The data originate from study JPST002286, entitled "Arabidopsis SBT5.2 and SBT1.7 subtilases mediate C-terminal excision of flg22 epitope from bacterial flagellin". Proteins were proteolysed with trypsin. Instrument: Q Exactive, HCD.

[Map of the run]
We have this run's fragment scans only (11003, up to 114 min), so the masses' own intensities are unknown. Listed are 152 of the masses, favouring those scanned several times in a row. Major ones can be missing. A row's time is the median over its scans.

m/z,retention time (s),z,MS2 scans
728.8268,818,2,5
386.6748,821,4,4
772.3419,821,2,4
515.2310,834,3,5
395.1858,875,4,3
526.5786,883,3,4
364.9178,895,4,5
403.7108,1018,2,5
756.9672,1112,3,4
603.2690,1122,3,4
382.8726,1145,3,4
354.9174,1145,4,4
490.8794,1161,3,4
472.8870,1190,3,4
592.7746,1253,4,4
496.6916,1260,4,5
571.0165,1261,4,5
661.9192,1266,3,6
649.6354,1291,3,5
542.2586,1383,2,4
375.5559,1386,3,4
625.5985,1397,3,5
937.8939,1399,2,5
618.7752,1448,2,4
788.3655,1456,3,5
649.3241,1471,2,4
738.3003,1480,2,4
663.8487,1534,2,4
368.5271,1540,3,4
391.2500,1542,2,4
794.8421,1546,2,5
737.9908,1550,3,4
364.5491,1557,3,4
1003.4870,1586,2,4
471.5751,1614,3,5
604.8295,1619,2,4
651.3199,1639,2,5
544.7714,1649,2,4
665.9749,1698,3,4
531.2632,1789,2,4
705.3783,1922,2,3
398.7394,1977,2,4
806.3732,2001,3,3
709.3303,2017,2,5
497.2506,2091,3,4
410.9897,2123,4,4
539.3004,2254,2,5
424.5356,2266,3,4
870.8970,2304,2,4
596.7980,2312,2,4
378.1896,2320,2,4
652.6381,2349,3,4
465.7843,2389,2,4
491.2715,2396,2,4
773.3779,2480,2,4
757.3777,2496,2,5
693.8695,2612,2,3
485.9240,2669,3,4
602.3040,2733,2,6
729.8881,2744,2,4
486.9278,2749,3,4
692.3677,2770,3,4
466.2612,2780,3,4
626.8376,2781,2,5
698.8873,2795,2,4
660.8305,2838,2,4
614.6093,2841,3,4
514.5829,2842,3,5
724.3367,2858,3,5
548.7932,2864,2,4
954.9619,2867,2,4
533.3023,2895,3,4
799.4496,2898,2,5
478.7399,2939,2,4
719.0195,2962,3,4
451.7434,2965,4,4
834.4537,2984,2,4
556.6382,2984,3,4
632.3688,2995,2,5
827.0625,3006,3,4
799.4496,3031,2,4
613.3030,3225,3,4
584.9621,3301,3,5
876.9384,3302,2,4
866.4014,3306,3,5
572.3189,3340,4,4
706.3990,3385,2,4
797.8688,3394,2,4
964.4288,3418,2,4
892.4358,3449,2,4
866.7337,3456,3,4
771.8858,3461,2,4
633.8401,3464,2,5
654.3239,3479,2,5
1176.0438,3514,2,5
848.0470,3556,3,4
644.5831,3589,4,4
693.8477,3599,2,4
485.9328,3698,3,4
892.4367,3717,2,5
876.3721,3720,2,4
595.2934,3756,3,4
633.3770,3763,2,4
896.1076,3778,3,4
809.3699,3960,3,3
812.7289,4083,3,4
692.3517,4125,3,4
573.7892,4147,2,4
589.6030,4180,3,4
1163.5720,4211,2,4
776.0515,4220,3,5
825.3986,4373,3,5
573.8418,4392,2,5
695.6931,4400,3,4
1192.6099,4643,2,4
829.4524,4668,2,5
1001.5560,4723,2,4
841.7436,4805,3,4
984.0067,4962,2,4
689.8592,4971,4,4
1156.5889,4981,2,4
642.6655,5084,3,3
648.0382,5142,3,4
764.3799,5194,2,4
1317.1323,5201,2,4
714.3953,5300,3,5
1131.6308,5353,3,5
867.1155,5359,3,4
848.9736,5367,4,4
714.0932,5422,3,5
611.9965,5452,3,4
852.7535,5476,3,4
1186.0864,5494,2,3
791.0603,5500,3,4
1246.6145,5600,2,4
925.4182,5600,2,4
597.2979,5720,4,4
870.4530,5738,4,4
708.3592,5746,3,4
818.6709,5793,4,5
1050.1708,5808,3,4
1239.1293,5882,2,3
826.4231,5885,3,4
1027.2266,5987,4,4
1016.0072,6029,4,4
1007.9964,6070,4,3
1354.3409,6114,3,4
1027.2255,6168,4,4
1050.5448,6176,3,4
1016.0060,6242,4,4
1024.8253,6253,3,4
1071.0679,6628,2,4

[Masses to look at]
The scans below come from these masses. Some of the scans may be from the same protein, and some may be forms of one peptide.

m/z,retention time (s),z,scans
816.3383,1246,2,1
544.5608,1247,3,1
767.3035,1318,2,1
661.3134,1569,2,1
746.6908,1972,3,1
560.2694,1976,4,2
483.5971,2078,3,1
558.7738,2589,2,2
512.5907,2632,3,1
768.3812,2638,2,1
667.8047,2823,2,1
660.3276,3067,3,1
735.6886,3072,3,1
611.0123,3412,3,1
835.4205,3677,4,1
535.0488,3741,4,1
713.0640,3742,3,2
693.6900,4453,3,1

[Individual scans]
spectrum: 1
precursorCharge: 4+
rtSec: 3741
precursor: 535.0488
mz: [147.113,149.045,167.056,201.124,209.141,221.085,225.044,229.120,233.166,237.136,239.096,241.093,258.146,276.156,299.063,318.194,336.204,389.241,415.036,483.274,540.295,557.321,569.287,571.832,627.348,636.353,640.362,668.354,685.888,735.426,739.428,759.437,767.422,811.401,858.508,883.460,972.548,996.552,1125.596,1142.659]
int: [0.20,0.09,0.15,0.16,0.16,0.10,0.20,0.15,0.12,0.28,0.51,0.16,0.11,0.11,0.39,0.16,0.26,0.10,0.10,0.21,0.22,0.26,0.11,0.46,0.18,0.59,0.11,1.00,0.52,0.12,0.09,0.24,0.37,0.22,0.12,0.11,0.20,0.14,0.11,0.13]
Ranked matches:
1) HVVFGQVVEGLNVVRDIEK | 99%
Protein: Peptidyl-prolyl cis-trans isomerase CYP19-1 (CYP19-1, Q38900, Arabidopsis thaliana)
Peaks accounted for: 147.11 y1; 276.16 y2; 389.24 y3; 759.44 y6; 858.51 y7; 972.55 y8; 1142.66 y10; 571.83 y10++; 636.35 y11++; 685.89 y12++; 735.43 y13++; 237.14 b2; 336.20 b3; 483.27 b4; 540.30 b5; 668.35 b6; 767.42 b7; 258.15 y2-H2O; 627.35 y11-H2O++; 318.19 b3-H2O; 209.14 a2; 640.36 a6; 739.43 a7; 201.12 internal VE-CO; 229.12 internal VE

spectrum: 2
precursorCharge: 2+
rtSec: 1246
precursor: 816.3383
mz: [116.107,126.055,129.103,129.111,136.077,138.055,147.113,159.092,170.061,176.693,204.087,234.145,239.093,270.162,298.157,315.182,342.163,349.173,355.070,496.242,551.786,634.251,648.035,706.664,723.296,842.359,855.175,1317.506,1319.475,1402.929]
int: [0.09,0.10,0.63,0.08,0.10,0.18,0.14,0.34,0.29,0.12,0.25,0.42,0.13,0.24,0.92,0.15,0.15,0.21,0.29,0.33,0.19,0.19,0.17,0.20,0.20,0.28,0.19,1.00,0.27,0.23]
Ranked matches:
1) WKGEC[Carbamidomethyl]ESGSDFDSK | 99%
Protein: Subtilisin-like protease SBT1.8 (SBT1.8, Q9ZUF6, Arabidopsis thaliana)
Peaks accounted for: 147.11 y1; 234.15 y2; 349.17 y3; 496.24 y4; 842.36 y8; 1317.51 y12; 723.30 y13++; 315.18 b2; 129.10 y1-H2O; 298.16 b2-NH3; 159.09 Imm-W

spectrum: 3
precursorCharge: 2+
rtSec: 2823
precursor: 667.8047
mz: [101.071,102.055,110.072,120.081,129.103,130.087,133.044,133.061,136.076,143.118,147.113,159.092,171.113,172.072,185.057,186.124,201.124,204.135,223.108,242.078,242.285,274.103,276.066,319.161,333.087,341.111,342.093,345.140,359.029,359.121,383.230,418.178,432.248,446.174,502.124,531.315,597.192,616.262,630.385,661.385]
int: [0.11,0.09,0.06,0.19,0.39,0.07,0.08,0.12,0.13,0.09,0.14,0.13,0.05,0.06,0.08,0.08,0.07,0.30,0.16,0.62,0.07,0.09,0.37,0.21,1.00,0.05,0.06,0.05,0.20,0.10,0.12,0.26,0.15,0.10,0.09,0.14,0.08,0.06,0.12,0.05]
Ranked matches:
1) QDDC[Carbamidomethyl]WVVIDGK | 99%
Protein: Cytochrome b5 isoform A (CB5-A, Q9FDW8, Arabidopsis thaliana)
Peaks accounted for: 147.11 y1; 204.14 y2; 319.16 y3; 432.25 y4; 531.32 y5; 630.39 y6; 359.12 b3; 129.10 y1-H2O; 130.09 y1-NH3; 186.12 y2-H2O; 341.11 b3-H2O; 342.09 b3-NH3; 502.12 b4-NH3; 101.07 a1; 133.04 Imm-C(cam); 159.09 Imm-W

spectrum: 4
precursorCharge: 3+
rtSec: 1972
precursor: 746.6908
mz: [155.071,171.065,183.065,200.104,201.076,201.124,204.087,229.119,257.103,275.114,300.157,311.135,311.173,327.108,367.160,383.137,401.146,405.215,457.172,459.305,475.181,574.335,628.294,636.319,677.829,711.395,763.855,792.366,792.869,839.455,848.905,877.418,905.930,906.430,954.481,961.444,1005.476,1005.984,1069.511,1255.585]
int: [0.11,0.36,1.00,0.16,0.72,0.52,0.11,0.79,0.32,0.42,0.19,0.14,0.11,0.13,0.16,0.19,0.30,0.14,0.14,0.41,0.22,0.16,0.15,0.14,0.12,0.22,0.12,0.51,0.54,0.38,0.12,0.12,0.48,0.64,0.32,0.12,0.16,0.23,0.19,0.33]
Ranked matches:
1) VEAQGGIGGDVWDDGAHDGVRK | 99%
Protein: Jacalin-related lectin 32 (JAL32, O04312, Arabidopsis thaliana)
Peaks accounted for: 459.31 y4; 574.34 y5; 711.40 y6; 839.46 y8; 954.48 y9; 1069.51 y10; 1255.59 y11; 628.29 y11++; 677.83 y12++; 763.86 y14++; 792.37 y15++; 848.91 y16++; 877.42 y17++; 905.93 y18++; 1005.48 y20++; 229.12 b2; 300.16 b3; 961.44 y19-NH3++; 201.12 a2; 200.10 internal AQ; 792.87 y15++ 13C; 906.43 y18++ 13C; 1005.98 y20++ 13C

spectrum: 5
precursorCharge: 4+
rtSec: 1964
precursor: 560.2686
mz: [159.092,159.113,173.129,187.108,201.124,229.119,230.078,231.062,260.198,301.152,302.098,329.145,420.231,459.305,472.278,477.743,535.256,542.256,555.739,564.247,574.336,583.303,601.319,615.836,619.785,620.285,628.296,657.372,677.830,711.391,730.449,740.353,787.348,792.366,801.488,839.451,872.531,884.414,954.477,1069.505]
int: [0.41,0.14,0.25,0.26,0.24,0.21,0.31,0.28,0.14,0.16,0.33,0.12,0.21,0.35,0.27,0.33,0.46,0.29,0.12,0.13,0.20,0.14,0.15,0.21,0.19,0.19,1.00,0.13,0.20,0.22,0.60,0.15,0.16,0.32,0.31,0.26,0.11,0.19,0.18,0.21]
The same neutral mass as scan 4, at another charge and at about the same time. The peaks in common include that scan's y5, y6, y8, y9, y10, y11++, y12++ and y15++.
Ranked matches:
1) VEAQGGIGGDVWDDGAHDGVRK | 99%
Protein: Jacalin-related lectin 32 (JAL32, O04312, Arabidopsis thaliana)
Peaks accounted for: 459.31 y4; 574.34 y5; 711.39 y6; 839.45 y8; 420.23 y8++; 954.48 y9; 477.74 y9++; 1069.51 y10; 535.26 y10++; 628.30 y11++; 677.83 y12++; 792.37 y15++; 229.12 b2; 542.26 b6; 884.41 b10; 619.79 y11-NH3++; 201.12 a2; 230.08 internal GGD; 231.06 internal DD; 329.15 internal EAQ; 159.09 Imm-W; 620.29 y11-NH3++ 13C

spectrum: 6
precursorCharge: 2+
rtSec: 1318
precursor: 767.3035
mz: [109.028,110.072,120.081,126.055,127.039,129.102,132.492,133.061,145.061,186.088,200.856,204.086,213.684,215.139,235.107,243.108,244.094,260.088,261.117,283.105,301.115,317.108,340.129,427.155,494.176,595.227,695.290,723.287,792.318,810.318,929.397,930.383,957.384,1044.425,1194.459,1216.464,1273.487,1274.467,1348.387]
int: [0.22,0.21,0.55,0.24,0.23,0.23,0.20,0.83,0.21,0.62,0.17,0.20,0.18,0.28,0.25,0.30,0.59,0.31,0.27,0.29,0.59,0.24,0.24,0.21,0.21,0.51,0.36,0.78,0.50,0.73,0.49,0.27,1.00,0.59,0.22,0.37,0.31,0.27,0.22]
Ranked matches: no reliable match

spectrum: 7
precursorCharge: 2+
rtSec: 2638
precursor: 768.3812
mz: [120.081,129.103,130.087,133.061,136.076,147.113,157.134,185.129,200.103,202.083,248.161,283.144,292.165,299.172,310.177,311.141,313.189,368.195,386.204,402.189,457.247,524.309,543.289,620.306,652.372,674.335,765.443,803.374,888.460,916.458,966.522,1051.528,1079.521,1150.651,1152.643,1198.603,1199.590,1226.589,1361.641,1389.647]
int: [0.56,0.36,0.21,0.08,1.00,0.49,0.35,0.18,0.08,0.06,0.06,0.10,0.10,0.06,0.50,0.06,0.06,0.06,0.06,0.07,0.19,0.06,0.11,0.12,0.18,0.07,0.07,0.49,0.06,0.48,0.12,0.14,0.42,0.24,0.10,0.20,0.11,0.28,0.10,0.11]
Ranked matches:
1) RLSGEMEIYFYK | 99%
Protein: Kunitz trypsin inhibitor 6 (KTI6, Q0WNE5, Arabidopsis thaliana)
Peaks accounted for: 147.11 y1; 310.18 y2; 457.25 y3; 620.31 y4; 543.29 b5; 674.34 b6; 803.37 b7; 402.19 b7++; 916.46 b8; 1079.52 b9; 1226.59 b10; 1389.65 b11; 129.10 y1-H2O; 130.09 y1-NH3; 292.17 y2-H2O; 1361.64 y11-H2O; 888.46 a8; 1051.53 a9; 1198.60 a10; 283.14 internal YF-CO; 311.14 internal YF; 120.08 Imm-F; 136.08 Imm-Y

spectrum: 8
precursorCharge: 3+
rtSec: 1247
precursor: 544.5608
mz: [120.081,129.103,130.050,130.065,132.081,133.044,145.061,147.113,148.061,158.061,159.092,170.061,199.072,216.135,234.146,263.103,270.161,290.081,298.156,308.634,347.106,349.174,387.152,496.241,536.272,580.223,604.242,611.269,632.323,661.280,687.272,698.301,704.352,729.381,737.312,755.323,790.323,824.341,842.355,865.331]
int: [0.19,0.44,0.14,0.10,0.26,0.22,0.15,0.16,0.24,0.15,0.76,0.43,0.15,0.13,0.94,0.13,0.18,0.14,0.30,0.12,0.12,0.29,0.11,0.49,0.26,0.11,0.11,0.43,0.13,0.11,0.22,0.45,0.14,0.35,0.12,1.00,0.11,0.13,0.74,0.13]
The same neutral mass as scan 2, in a different charge state and at about the same time. Recurring here: scan 2's y1, y2, y3, y4 and y8.
Ranked matches:
1) WKGEC[Carbamidomethyl]ESGSDFDSK | 99%
Protein: Subtilisin-like protease SBT1.8 (SBT1.8, Q9ZUF6, Arabidopsis thaliana)
Peaks accounted for: 147.11 y1; 234.15 y2; 349.17 y3; 496.24 y4; 611.27 y5; 698.30 y6; 755.32 y7; 842.36 y8; 661.28 b5; 790.32 b6; 129.10 y1-H2O; 216.14 y2-H2O; 737.31 y7-H2O; 824.34 y8-H2O; 298.16 b2-NH3; 387.15 b6-NH3++; 145.06 internal SG; 263.10 internal DF; 290.08 internal EC[Carbamidomethyl]; 347.11 internal GEC[Carbamidomethyl]; 120.08 Imm-F; 133.04 Imm-C(cam); 159.09 Imm-W

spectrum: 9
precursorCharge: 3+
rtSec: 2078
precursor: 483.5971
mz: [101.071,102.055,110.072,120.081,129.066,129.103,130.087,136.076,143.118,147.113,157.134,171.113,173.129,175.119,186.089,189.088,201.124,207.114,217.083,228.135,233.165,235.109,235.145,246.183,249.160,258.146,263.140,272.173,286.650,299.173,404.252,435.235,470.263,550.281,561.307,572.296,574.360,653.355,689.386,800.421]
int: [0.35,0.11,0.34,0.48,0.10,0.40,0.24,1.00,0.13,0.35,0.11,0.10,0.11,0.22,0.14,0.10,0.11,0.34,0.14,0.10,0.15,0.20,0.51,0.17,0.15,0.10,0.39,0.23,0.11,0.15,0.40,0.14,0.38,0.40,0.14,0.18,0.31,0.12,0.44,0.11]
Ranked matches:
1) VYIGQAQDGISAVK | 99%
Protein: Jacalin-related lectin 32 (JAL32, O04312, Arabidopsis thaliana)
Peaks accounted for: 147.11 y1; 246.18 y2; 404.25 y4; 574.36 y6; 689.39 y7; 263.14 b2; 561.31 b5; 129.10 y1-H2O; 130.09 y1-NH3; 800.42 y8-NH3; 235.15 a2; 143.12 internal IG-CO; 171.11 internal IG; 173.13 internal IS-CO; 186.09 internal GQ; 201.12 internal IS; 258.15 internal GIS; 299.17 internal IGQ; 101.07 Imm-Q; 136.08 Imm-Y

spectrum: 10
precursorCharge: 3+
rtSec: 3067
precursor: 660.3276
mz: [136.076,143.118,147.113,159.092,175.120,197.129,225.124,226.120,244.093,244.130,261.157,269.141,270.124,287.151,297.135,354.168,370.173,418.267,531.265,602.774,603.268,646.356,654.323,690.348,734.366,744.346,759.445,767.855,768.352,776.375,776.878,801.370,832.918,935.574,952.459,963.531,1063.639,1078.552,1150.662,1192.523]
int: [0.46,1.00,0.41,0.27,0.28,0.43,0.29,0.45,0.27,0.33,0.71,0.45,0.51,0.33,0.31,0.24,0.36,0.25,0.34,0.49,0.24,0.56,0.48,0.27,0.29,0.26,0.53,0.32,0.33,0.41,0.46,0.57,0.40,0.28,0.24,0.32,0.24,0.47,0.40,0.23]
Ranked matches:
1) QWLNEIDRYASENVNK | 90%
Protein: Ras-related protein RABD2b (RABD2B, Q9FPJ4, Arabidopsis thaliana) (or a close relative)
Peaks accounted for: 147.11 y1; 261.16 y2; 690.35 y6; 776.38 y13++; 832.92 y14++; 244.13 y2-NH3; 297.14 b2-H2O; 801.37 b13-H2O++; 287.15 a2; 654.32 precursor-H2O+++; 136.08 Imm-Y; 159.09 Imm-W; 776.88 y13++ 13C

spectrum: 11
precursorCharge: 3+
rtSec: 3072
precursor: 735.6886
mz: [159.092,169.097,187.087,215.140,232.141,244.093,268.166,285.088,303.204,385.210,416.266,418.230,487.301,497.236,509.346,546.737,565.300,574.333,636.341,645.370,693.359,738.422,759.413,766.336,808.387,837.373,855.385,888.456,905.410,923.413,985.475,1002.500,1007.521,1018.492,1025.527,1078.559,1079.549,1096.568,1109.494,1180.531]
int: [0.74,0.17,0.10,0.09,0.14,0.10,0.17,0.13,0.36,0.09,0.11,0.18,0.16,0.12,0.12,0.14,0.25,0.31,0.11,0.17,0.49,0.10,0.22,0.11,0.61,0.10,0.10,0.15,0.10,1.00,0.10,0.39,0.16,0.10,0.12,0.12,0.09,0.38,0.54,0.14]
Ranked matches:
1) KLPAVGGDEGTAWDDGAFDGVK | 99%
Protein: Jacalin-related lectin 32 (JAL32, O04312, Arabidopsis thaliana)
Peaks accounted for: 303.20 y3; 418.23 y4; 565.30 y5; 636.34 y6; 693.36 y7; 808.39 y8; 923.41 y9; 1109.49 y10; 1180.53 y11; 509.35 b5; 738.42 b8; 1025.53 b11; 1096.57 b12; 905.41 y9-H2O; 546.74 y10-NH3++; 1007.52 b11-H2O; 1078.56 b12-H2O; 1079.55 b12-NH3; 169.10 internal PA; 244.09 internal DGA; 268.17 internal PAV; 497.24 internal PAVGGD; 159.09 Imm-W

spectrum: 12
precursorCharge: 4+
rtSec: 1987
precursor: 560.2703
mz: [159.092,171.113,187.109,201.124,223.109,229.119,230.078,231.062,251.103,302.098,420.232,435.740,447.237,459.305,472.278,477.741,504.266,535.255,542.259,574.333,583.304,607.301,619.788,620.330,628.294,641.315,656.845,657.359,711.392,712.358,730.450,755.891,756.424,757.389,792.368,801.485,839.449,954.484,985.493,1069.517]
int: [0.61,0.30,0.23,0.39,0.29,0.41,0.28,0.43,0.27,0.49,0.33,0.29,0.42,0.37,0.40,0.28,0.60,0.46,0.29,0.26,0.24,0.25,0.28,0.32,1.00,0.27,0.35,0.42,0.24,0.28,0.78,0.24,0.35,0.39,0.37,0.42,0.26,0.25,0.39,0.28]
Same neutral mass as scan 4, at another charge and at about the same time. Shared peaks include scan 4's y4, y5, y6, y8, y9, y10, y11++ and y15++.
Ranked matches:
1) VEAQGGIGGDVWDDGAHDGVRK | 99%
Protein: Jacalin-related lectin 32 (JAL32, O04312, Arabidopsis thaliana)
Peaks accounted for: 459.31 y4; 574.33 y5; 711.39 y6; 839.45 y8; 420.23 y8++; 954.48 y9; 477.74 y9++; 1069.52 y10; 535.26 y10++; 628.29 y11++; 792.37 y15++; 229.12 b2; 542.26 b6; 712.36 b8; 619.79 y11-NH3++; 201.12 a2; 171.11 internal GI; 230.08 internal GGD; 231.06 internal DD; 159.09 Imm-W

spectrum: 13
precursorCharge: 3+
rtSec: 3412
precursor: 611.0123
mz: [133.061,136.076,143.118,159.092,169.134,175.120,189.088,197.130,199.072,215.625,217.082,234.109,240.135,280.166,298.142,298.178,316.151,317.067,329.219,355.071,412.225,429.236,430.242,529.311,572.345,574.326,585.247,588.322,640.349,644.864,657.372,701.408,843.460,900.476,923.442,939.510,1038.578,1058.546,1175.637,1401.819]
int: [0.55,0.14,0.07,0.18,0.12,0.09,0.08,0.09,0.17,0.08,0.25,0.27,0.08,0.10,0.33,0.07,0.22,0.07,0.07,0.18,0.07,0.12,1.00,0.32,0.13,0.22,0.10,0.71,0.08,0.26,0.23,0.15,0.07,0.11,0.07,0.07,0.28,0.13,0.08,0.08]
Ranked matches:
1) VSAVLHQFGVHILPVTN | 90%
Protein: Jacalin-related lectin 32 (JAL32, O04312, Arabidopsis thaliana)
Peaks accounted for: 133.06 y1; 234.11 y2; 939.51 b9; 1038.58 b10; 1175.64 b11; 588.32 b11++; 644.86 b12++; 701.41 b13++; 217.08 y2-NH3; 316.15 y3-NH3; 412.23 y4-H2O; 240.14 b3-H2O; 169.13 internal PV-CO; 197.13 internal PV; 280.17 internal PVT-H2O; 298.18 internal PVT
Looks chimeric with: DTVILTQGTGWQVPTGR (3+), giving 175.12 y1; 429.24 b4; 430.24 y4; 529.31 y5; 657.37 y6; 900.48 y8; 1058.55 y10

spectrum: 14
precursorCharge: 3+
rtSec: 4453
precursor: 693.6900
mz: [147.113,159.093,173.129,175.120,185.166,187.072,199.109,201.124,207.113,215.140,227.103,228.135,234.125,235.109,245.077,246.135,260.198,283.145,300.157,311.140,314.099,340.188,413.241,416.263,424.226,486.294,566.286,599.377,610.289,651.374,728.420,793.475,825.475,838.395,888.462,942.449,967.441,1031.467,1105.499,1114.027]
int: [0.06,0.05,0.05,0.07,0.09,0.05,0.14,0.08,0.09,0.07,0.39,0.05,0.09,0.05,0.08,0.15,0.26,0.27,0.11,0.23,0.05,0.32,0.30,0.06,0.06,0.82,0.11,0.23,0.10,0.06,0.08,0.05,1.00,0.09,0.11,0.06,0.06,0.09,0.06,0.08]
Ranked matches:
1) YFIGELDESSLPEIPELK | 99%
Protein: Cytochrome b5 isoform A (CB5-A, Q9FDW8, Arabidopsis thaliana)
Peaks accounted for: 147.11 y1; 260.20 y2; 486.29 y4; 599.38 y5; 728.42 y6; 825.48 y7; 413.24 y7++; 311.14 b2; 424.23 b3; 610.29 b5; 838.40 b7; 967.44 b8; 283.15 a2; 173.13 internal SL-CO; 187.07 internal GE; 199.11 internal PE-CO; 201.12 internal SL; 227.10 internal PE; 245.08 internal DE; 300.16 internal IGE; 340.19 internal LPE; 566.29 internal PEIPE

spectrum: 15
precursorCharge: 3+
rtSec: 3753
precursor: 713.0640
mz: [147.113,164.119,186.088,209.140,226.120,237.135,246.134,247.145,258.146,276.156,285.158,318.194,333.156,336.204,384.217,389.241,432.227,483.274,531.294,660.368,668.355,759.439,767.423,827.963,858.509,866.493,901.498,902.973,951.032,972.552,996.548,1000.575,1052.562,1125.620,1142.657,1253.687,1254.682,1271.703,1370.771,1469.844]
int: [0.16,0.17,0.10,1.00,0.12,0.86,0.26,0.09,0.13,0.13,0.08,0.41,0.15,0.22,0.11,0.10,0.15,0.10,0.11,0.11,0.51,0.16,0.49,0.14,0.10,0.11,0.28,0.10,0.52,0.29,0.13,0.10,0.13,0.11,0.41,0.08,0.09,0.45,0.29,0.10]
The same neutral mass as scan 1, at another charge and at about the same time. Recurring here: scan 1's b7, y1, y2, y3, y6, y7, y8 and y10.
Ranked matches:
1) HVVFGQVVEGLNVVRDIEK | 99%
Protein: Peptidyl-prolyl cis-trans isomerase CYP19-1 (CYP19-1, Q38900, Arabidopsis thaliana)
Peaks accounted for: 147.11 y1; 276.16 y2; 389.24 y3; 660.37 y5; 759.44 y6; 858.51 y7; 972.55 y8; 1142.66 y10; 1271.70 y11; 1370.77 y12; 1469.84 y13; 827.96 y15++; 901.50 y16++; 951.03 y17++; 1000.58 y18++; 237.14 b2; 336.20 b3; 483.27 b4; 668.36 b6; 767.42 b7; 384.22 b7++; 866.49 b8; 1052.56 b10; 258.15 y2-H2O; 1253.69 y11-H2O; 1254.68 y11-NH3; 318.19 b3-H2O; 209.14 a2; 186.09 internal GQ; 247.15 internal VF; 285.16 internal GQV; 333.16 internal FGQ; 432.23 internal VFGQ

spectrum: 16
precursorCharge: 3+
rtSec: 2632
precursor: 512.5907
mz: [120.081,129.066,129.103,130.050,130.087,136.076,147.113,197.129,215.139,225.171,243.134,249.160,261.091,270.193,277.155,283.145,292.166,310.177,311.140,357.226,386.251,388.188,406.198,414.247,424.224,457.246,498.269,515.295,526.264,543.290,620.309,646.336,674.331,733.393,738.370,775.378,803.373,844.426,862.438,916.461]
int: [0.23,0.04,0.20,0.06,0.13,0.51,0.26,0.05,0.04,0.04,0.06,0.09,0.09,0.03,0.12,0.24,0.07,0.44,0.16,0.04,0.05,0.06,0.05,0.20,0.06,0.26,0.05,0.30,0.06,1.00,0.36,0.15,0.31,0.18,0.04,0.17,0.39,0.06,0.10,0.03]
The same neutral mass as scan 7, at another charge and at about the same time. Recurring here: scan 7's b5, b6, b7, b8, y1, y2, y3 and y4.
Ranked matches:
1) RLSGEMEIYFYK | 99%
Protein: Kunitz trypsin inhibitor 6 (KTI6, Q0WNE5, Arabidopsis thaliana)
Peaks accounted for: 147.11 y1; 310.18 y2; 457.25 y3; 620.31 y4; 733.39 y5; 862.44 y6; 270.19 b2; 357.23 b3; 414.25 b4; 543.29 b5; 674.33 b6; 803.37 b7; 916.46 b8; 129.10 y1-H2O; 130.09 y1-NH3; 292.17 y2-H2O; 844.43 y6-H2O; 526.26 b5-NH3; 386.25 a4; 515.30 a5; 646.34 a6; 775.38 a7; 215.14 internal EI-CO; 243.13 internal EI; 249.16 internal IY-CO; 261.09 internal EM; 277.16 internal IY; 283.15 internal YF-CO; 311.14 internal YF; 388.19 internal EIY-H2O; 406.20 internal EIY; 424.22 internal IYF; 120.08 Imm-F; 136.08 Imm-Y

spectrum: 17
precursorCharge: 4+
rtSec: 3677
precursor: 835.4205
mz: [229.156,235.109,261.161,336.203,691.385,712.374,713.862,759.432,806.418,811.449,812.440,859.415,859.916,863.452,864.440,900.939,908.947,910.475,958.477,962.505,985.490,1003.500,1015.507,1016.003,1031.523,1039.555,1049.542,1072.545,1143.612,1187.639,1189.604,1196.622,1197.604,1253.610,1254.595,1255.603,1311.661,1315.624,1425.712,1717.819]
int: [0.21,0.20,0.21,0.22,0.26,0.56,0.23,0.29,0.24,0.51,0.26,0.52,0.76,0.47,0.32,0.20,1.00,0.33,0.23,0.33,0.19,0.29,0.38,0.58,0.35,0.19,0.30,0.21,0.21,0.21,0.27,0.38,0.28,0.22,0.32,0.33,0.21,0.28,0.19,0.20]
Ranked matches:
1) VHVGQGLDGVSFINVVYENGSQEVVGGEHGKK | 99%
Protein: Jacalin-related lectin 32 (JAL32, O04312, Arabidopsis thaliana)
Peaks accounted for: 712.37 y7; 811.45 y8; 1039.56 y10; 1311.66 y13; 1425.71 y14; 1717.82 y16; 859.42 y16++; 908.95 y17++; 958.48 y18++; 1015.51 y19++; 336.20 b3; 691.39 b7; 806.42 b8; 962.51 b10; 1049.54 b11; 1196.62 b12; 1031.52 b11-H2O; 235.11 internal SF; 261.16 internal FI; 859.92 y16++ 13C; 1016.00 y19++ 13C

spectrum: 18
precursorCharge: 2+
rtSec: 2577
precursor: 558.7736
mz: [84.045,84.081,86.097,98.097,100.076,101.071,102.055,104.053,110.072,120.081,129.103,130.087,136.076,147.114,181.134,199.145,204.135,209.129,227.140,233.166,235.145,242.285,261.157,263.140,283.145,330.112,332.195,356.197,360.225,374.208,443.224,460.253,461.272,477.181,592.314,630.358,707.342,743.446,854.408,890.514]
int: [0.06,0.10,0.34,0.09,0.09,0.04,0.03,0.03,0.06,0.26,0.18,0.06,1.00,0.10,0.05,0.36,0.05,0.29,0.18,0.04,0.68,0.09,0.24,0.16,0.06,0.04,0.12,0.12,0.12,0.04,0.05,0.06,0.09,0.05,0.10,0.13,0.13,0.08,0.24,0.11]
Ranked matches:
1) VYFDMTVGGK | 99%
Protein: Peptidyl-prolyl cis-trans isomerase CYP19-1 (CYP19-1, Q38900, Arabidopsis thaliana)
Peaks accounted for: 147.11 y1; 204.14 y2; 261.16 y3; 360.23 y4; 461.27 y5; 592.31 y6; 707.34 y7; 854.41 y8; 263.14 b2; 129.10 y1-H2O; 130.09 y1-NH3; 235.15 a2; 84.08 Imm-K-NH3; 104.05 Imm-M; 120.08 Imm-F; 136.08 Imm-Y

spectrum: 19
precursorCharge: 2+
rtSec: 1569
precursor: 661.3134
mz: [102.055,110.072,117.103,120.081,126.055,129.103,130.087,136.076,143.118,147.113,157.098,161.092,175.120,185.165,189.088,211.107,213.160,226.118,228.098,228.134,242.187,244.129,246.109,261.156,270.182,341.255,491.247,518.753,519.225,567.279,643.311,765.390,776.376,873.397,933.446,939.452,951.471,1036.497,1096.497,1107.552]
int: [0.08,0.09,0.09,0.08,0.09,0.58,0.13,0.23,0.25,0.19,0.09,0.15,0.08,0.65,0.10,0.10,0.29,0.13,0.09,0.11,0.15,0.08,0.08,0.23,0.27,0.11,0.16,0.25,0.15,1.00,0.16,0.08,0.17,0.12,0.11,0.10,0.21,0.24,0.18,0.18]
Ranked matches:
1) TSPPYGLDTENK | 90%
Protein: Jacalin-related lectin 32 (JAL32, O04312, Arabidopsis thaliana)
Peaks accounted for: 147.11 y1; 261.16 y2; 491.25 y4; 776.38 y7; 939.45 y8; 1036.50 y9; 518.75 y9++; 567.28 y10++; 189.09 b2; 129.10 y1-H2O; 130.09 y1-NH3; 244.13 y2-NH3; 161.09 a2; 643.31 internal PPYGLD; 102.06 Imm-E; 136.08 Imm-Y

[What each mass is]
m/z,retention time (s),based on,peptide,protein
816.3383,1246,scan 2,WKGEC[Carbamidomethyl]ESGSDFDSK,SBT1.8
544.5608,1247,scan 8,WKGEC[Carbamidomethyl]ESGSDFDSK,SBT1.8
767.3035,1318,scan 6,unlabelled,-
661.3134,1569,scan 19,TSPPYGLDTENK,JAL32
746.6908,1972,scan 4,VEAQGGIGGDVWDDGAHDGVRK,JAL32
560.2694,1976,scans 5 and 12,VEAQGGIGGDVWDDGAHDGVRK,JAL32
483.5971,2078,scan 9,VYIGQAQDGISAVK,JAL32
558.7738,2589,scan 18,VYFDMTVGGK,CYP19-1
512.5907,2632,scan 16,RLSGEMEIYFYK,KTI6
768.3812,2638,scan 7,RLSGEMEIYFYK,KTI6
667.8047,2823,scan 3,QDDC[Carbamidomethyl]WVVIDGK,CB5-A
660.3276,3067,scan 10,QWLNEIDRYASENVNK,RABD2B (or a close relative)
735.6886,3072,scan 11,KLPAVGGDEGTAWDDGAFDGVK,JAL32
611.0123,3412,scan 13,VSAVLHQFGVHILPVTN,JAL32
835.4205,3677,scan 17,VHVGQGLDGVSFINVVYENGSQEVVGGEHGKK,JAL32
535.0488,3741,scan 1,HVVFGQVVEGLNVVRDIEK,CYP19-1
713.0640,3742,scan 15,HVVFGQVVEGLNVVRDIEK,CYP19-1
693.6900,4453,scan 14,YFIGELDESSLPEIPELK,CB5-A

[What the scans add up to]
- Scans 1, 15 and 18: 2 peptides of Peptidyl-prolyl cis-trans isomerase CYP19-1 (CYP19-1, Q38900, Arabidopsis thaliana). These scans cover residues 7-16 and 134-152 of its 173 residues.
- Scans 3 and 14: 2 peptides of Cytochrome b5 isoform A (CB5-A, Q9FDW8, Arabidopsis thaliana). These scans cover residues 19-29 and 75-92 of its 135 residues.
- Scans 4, 5, 9, 11, 12, 13, 17 and 19: 6 peptides of Jacalin-related lectin 32 (JAL32, O04312, Arabidopsis thaliana). These scans cover residues 5-58, 104-115, 156-177, 179-192 and 284-300 of its 300 residues.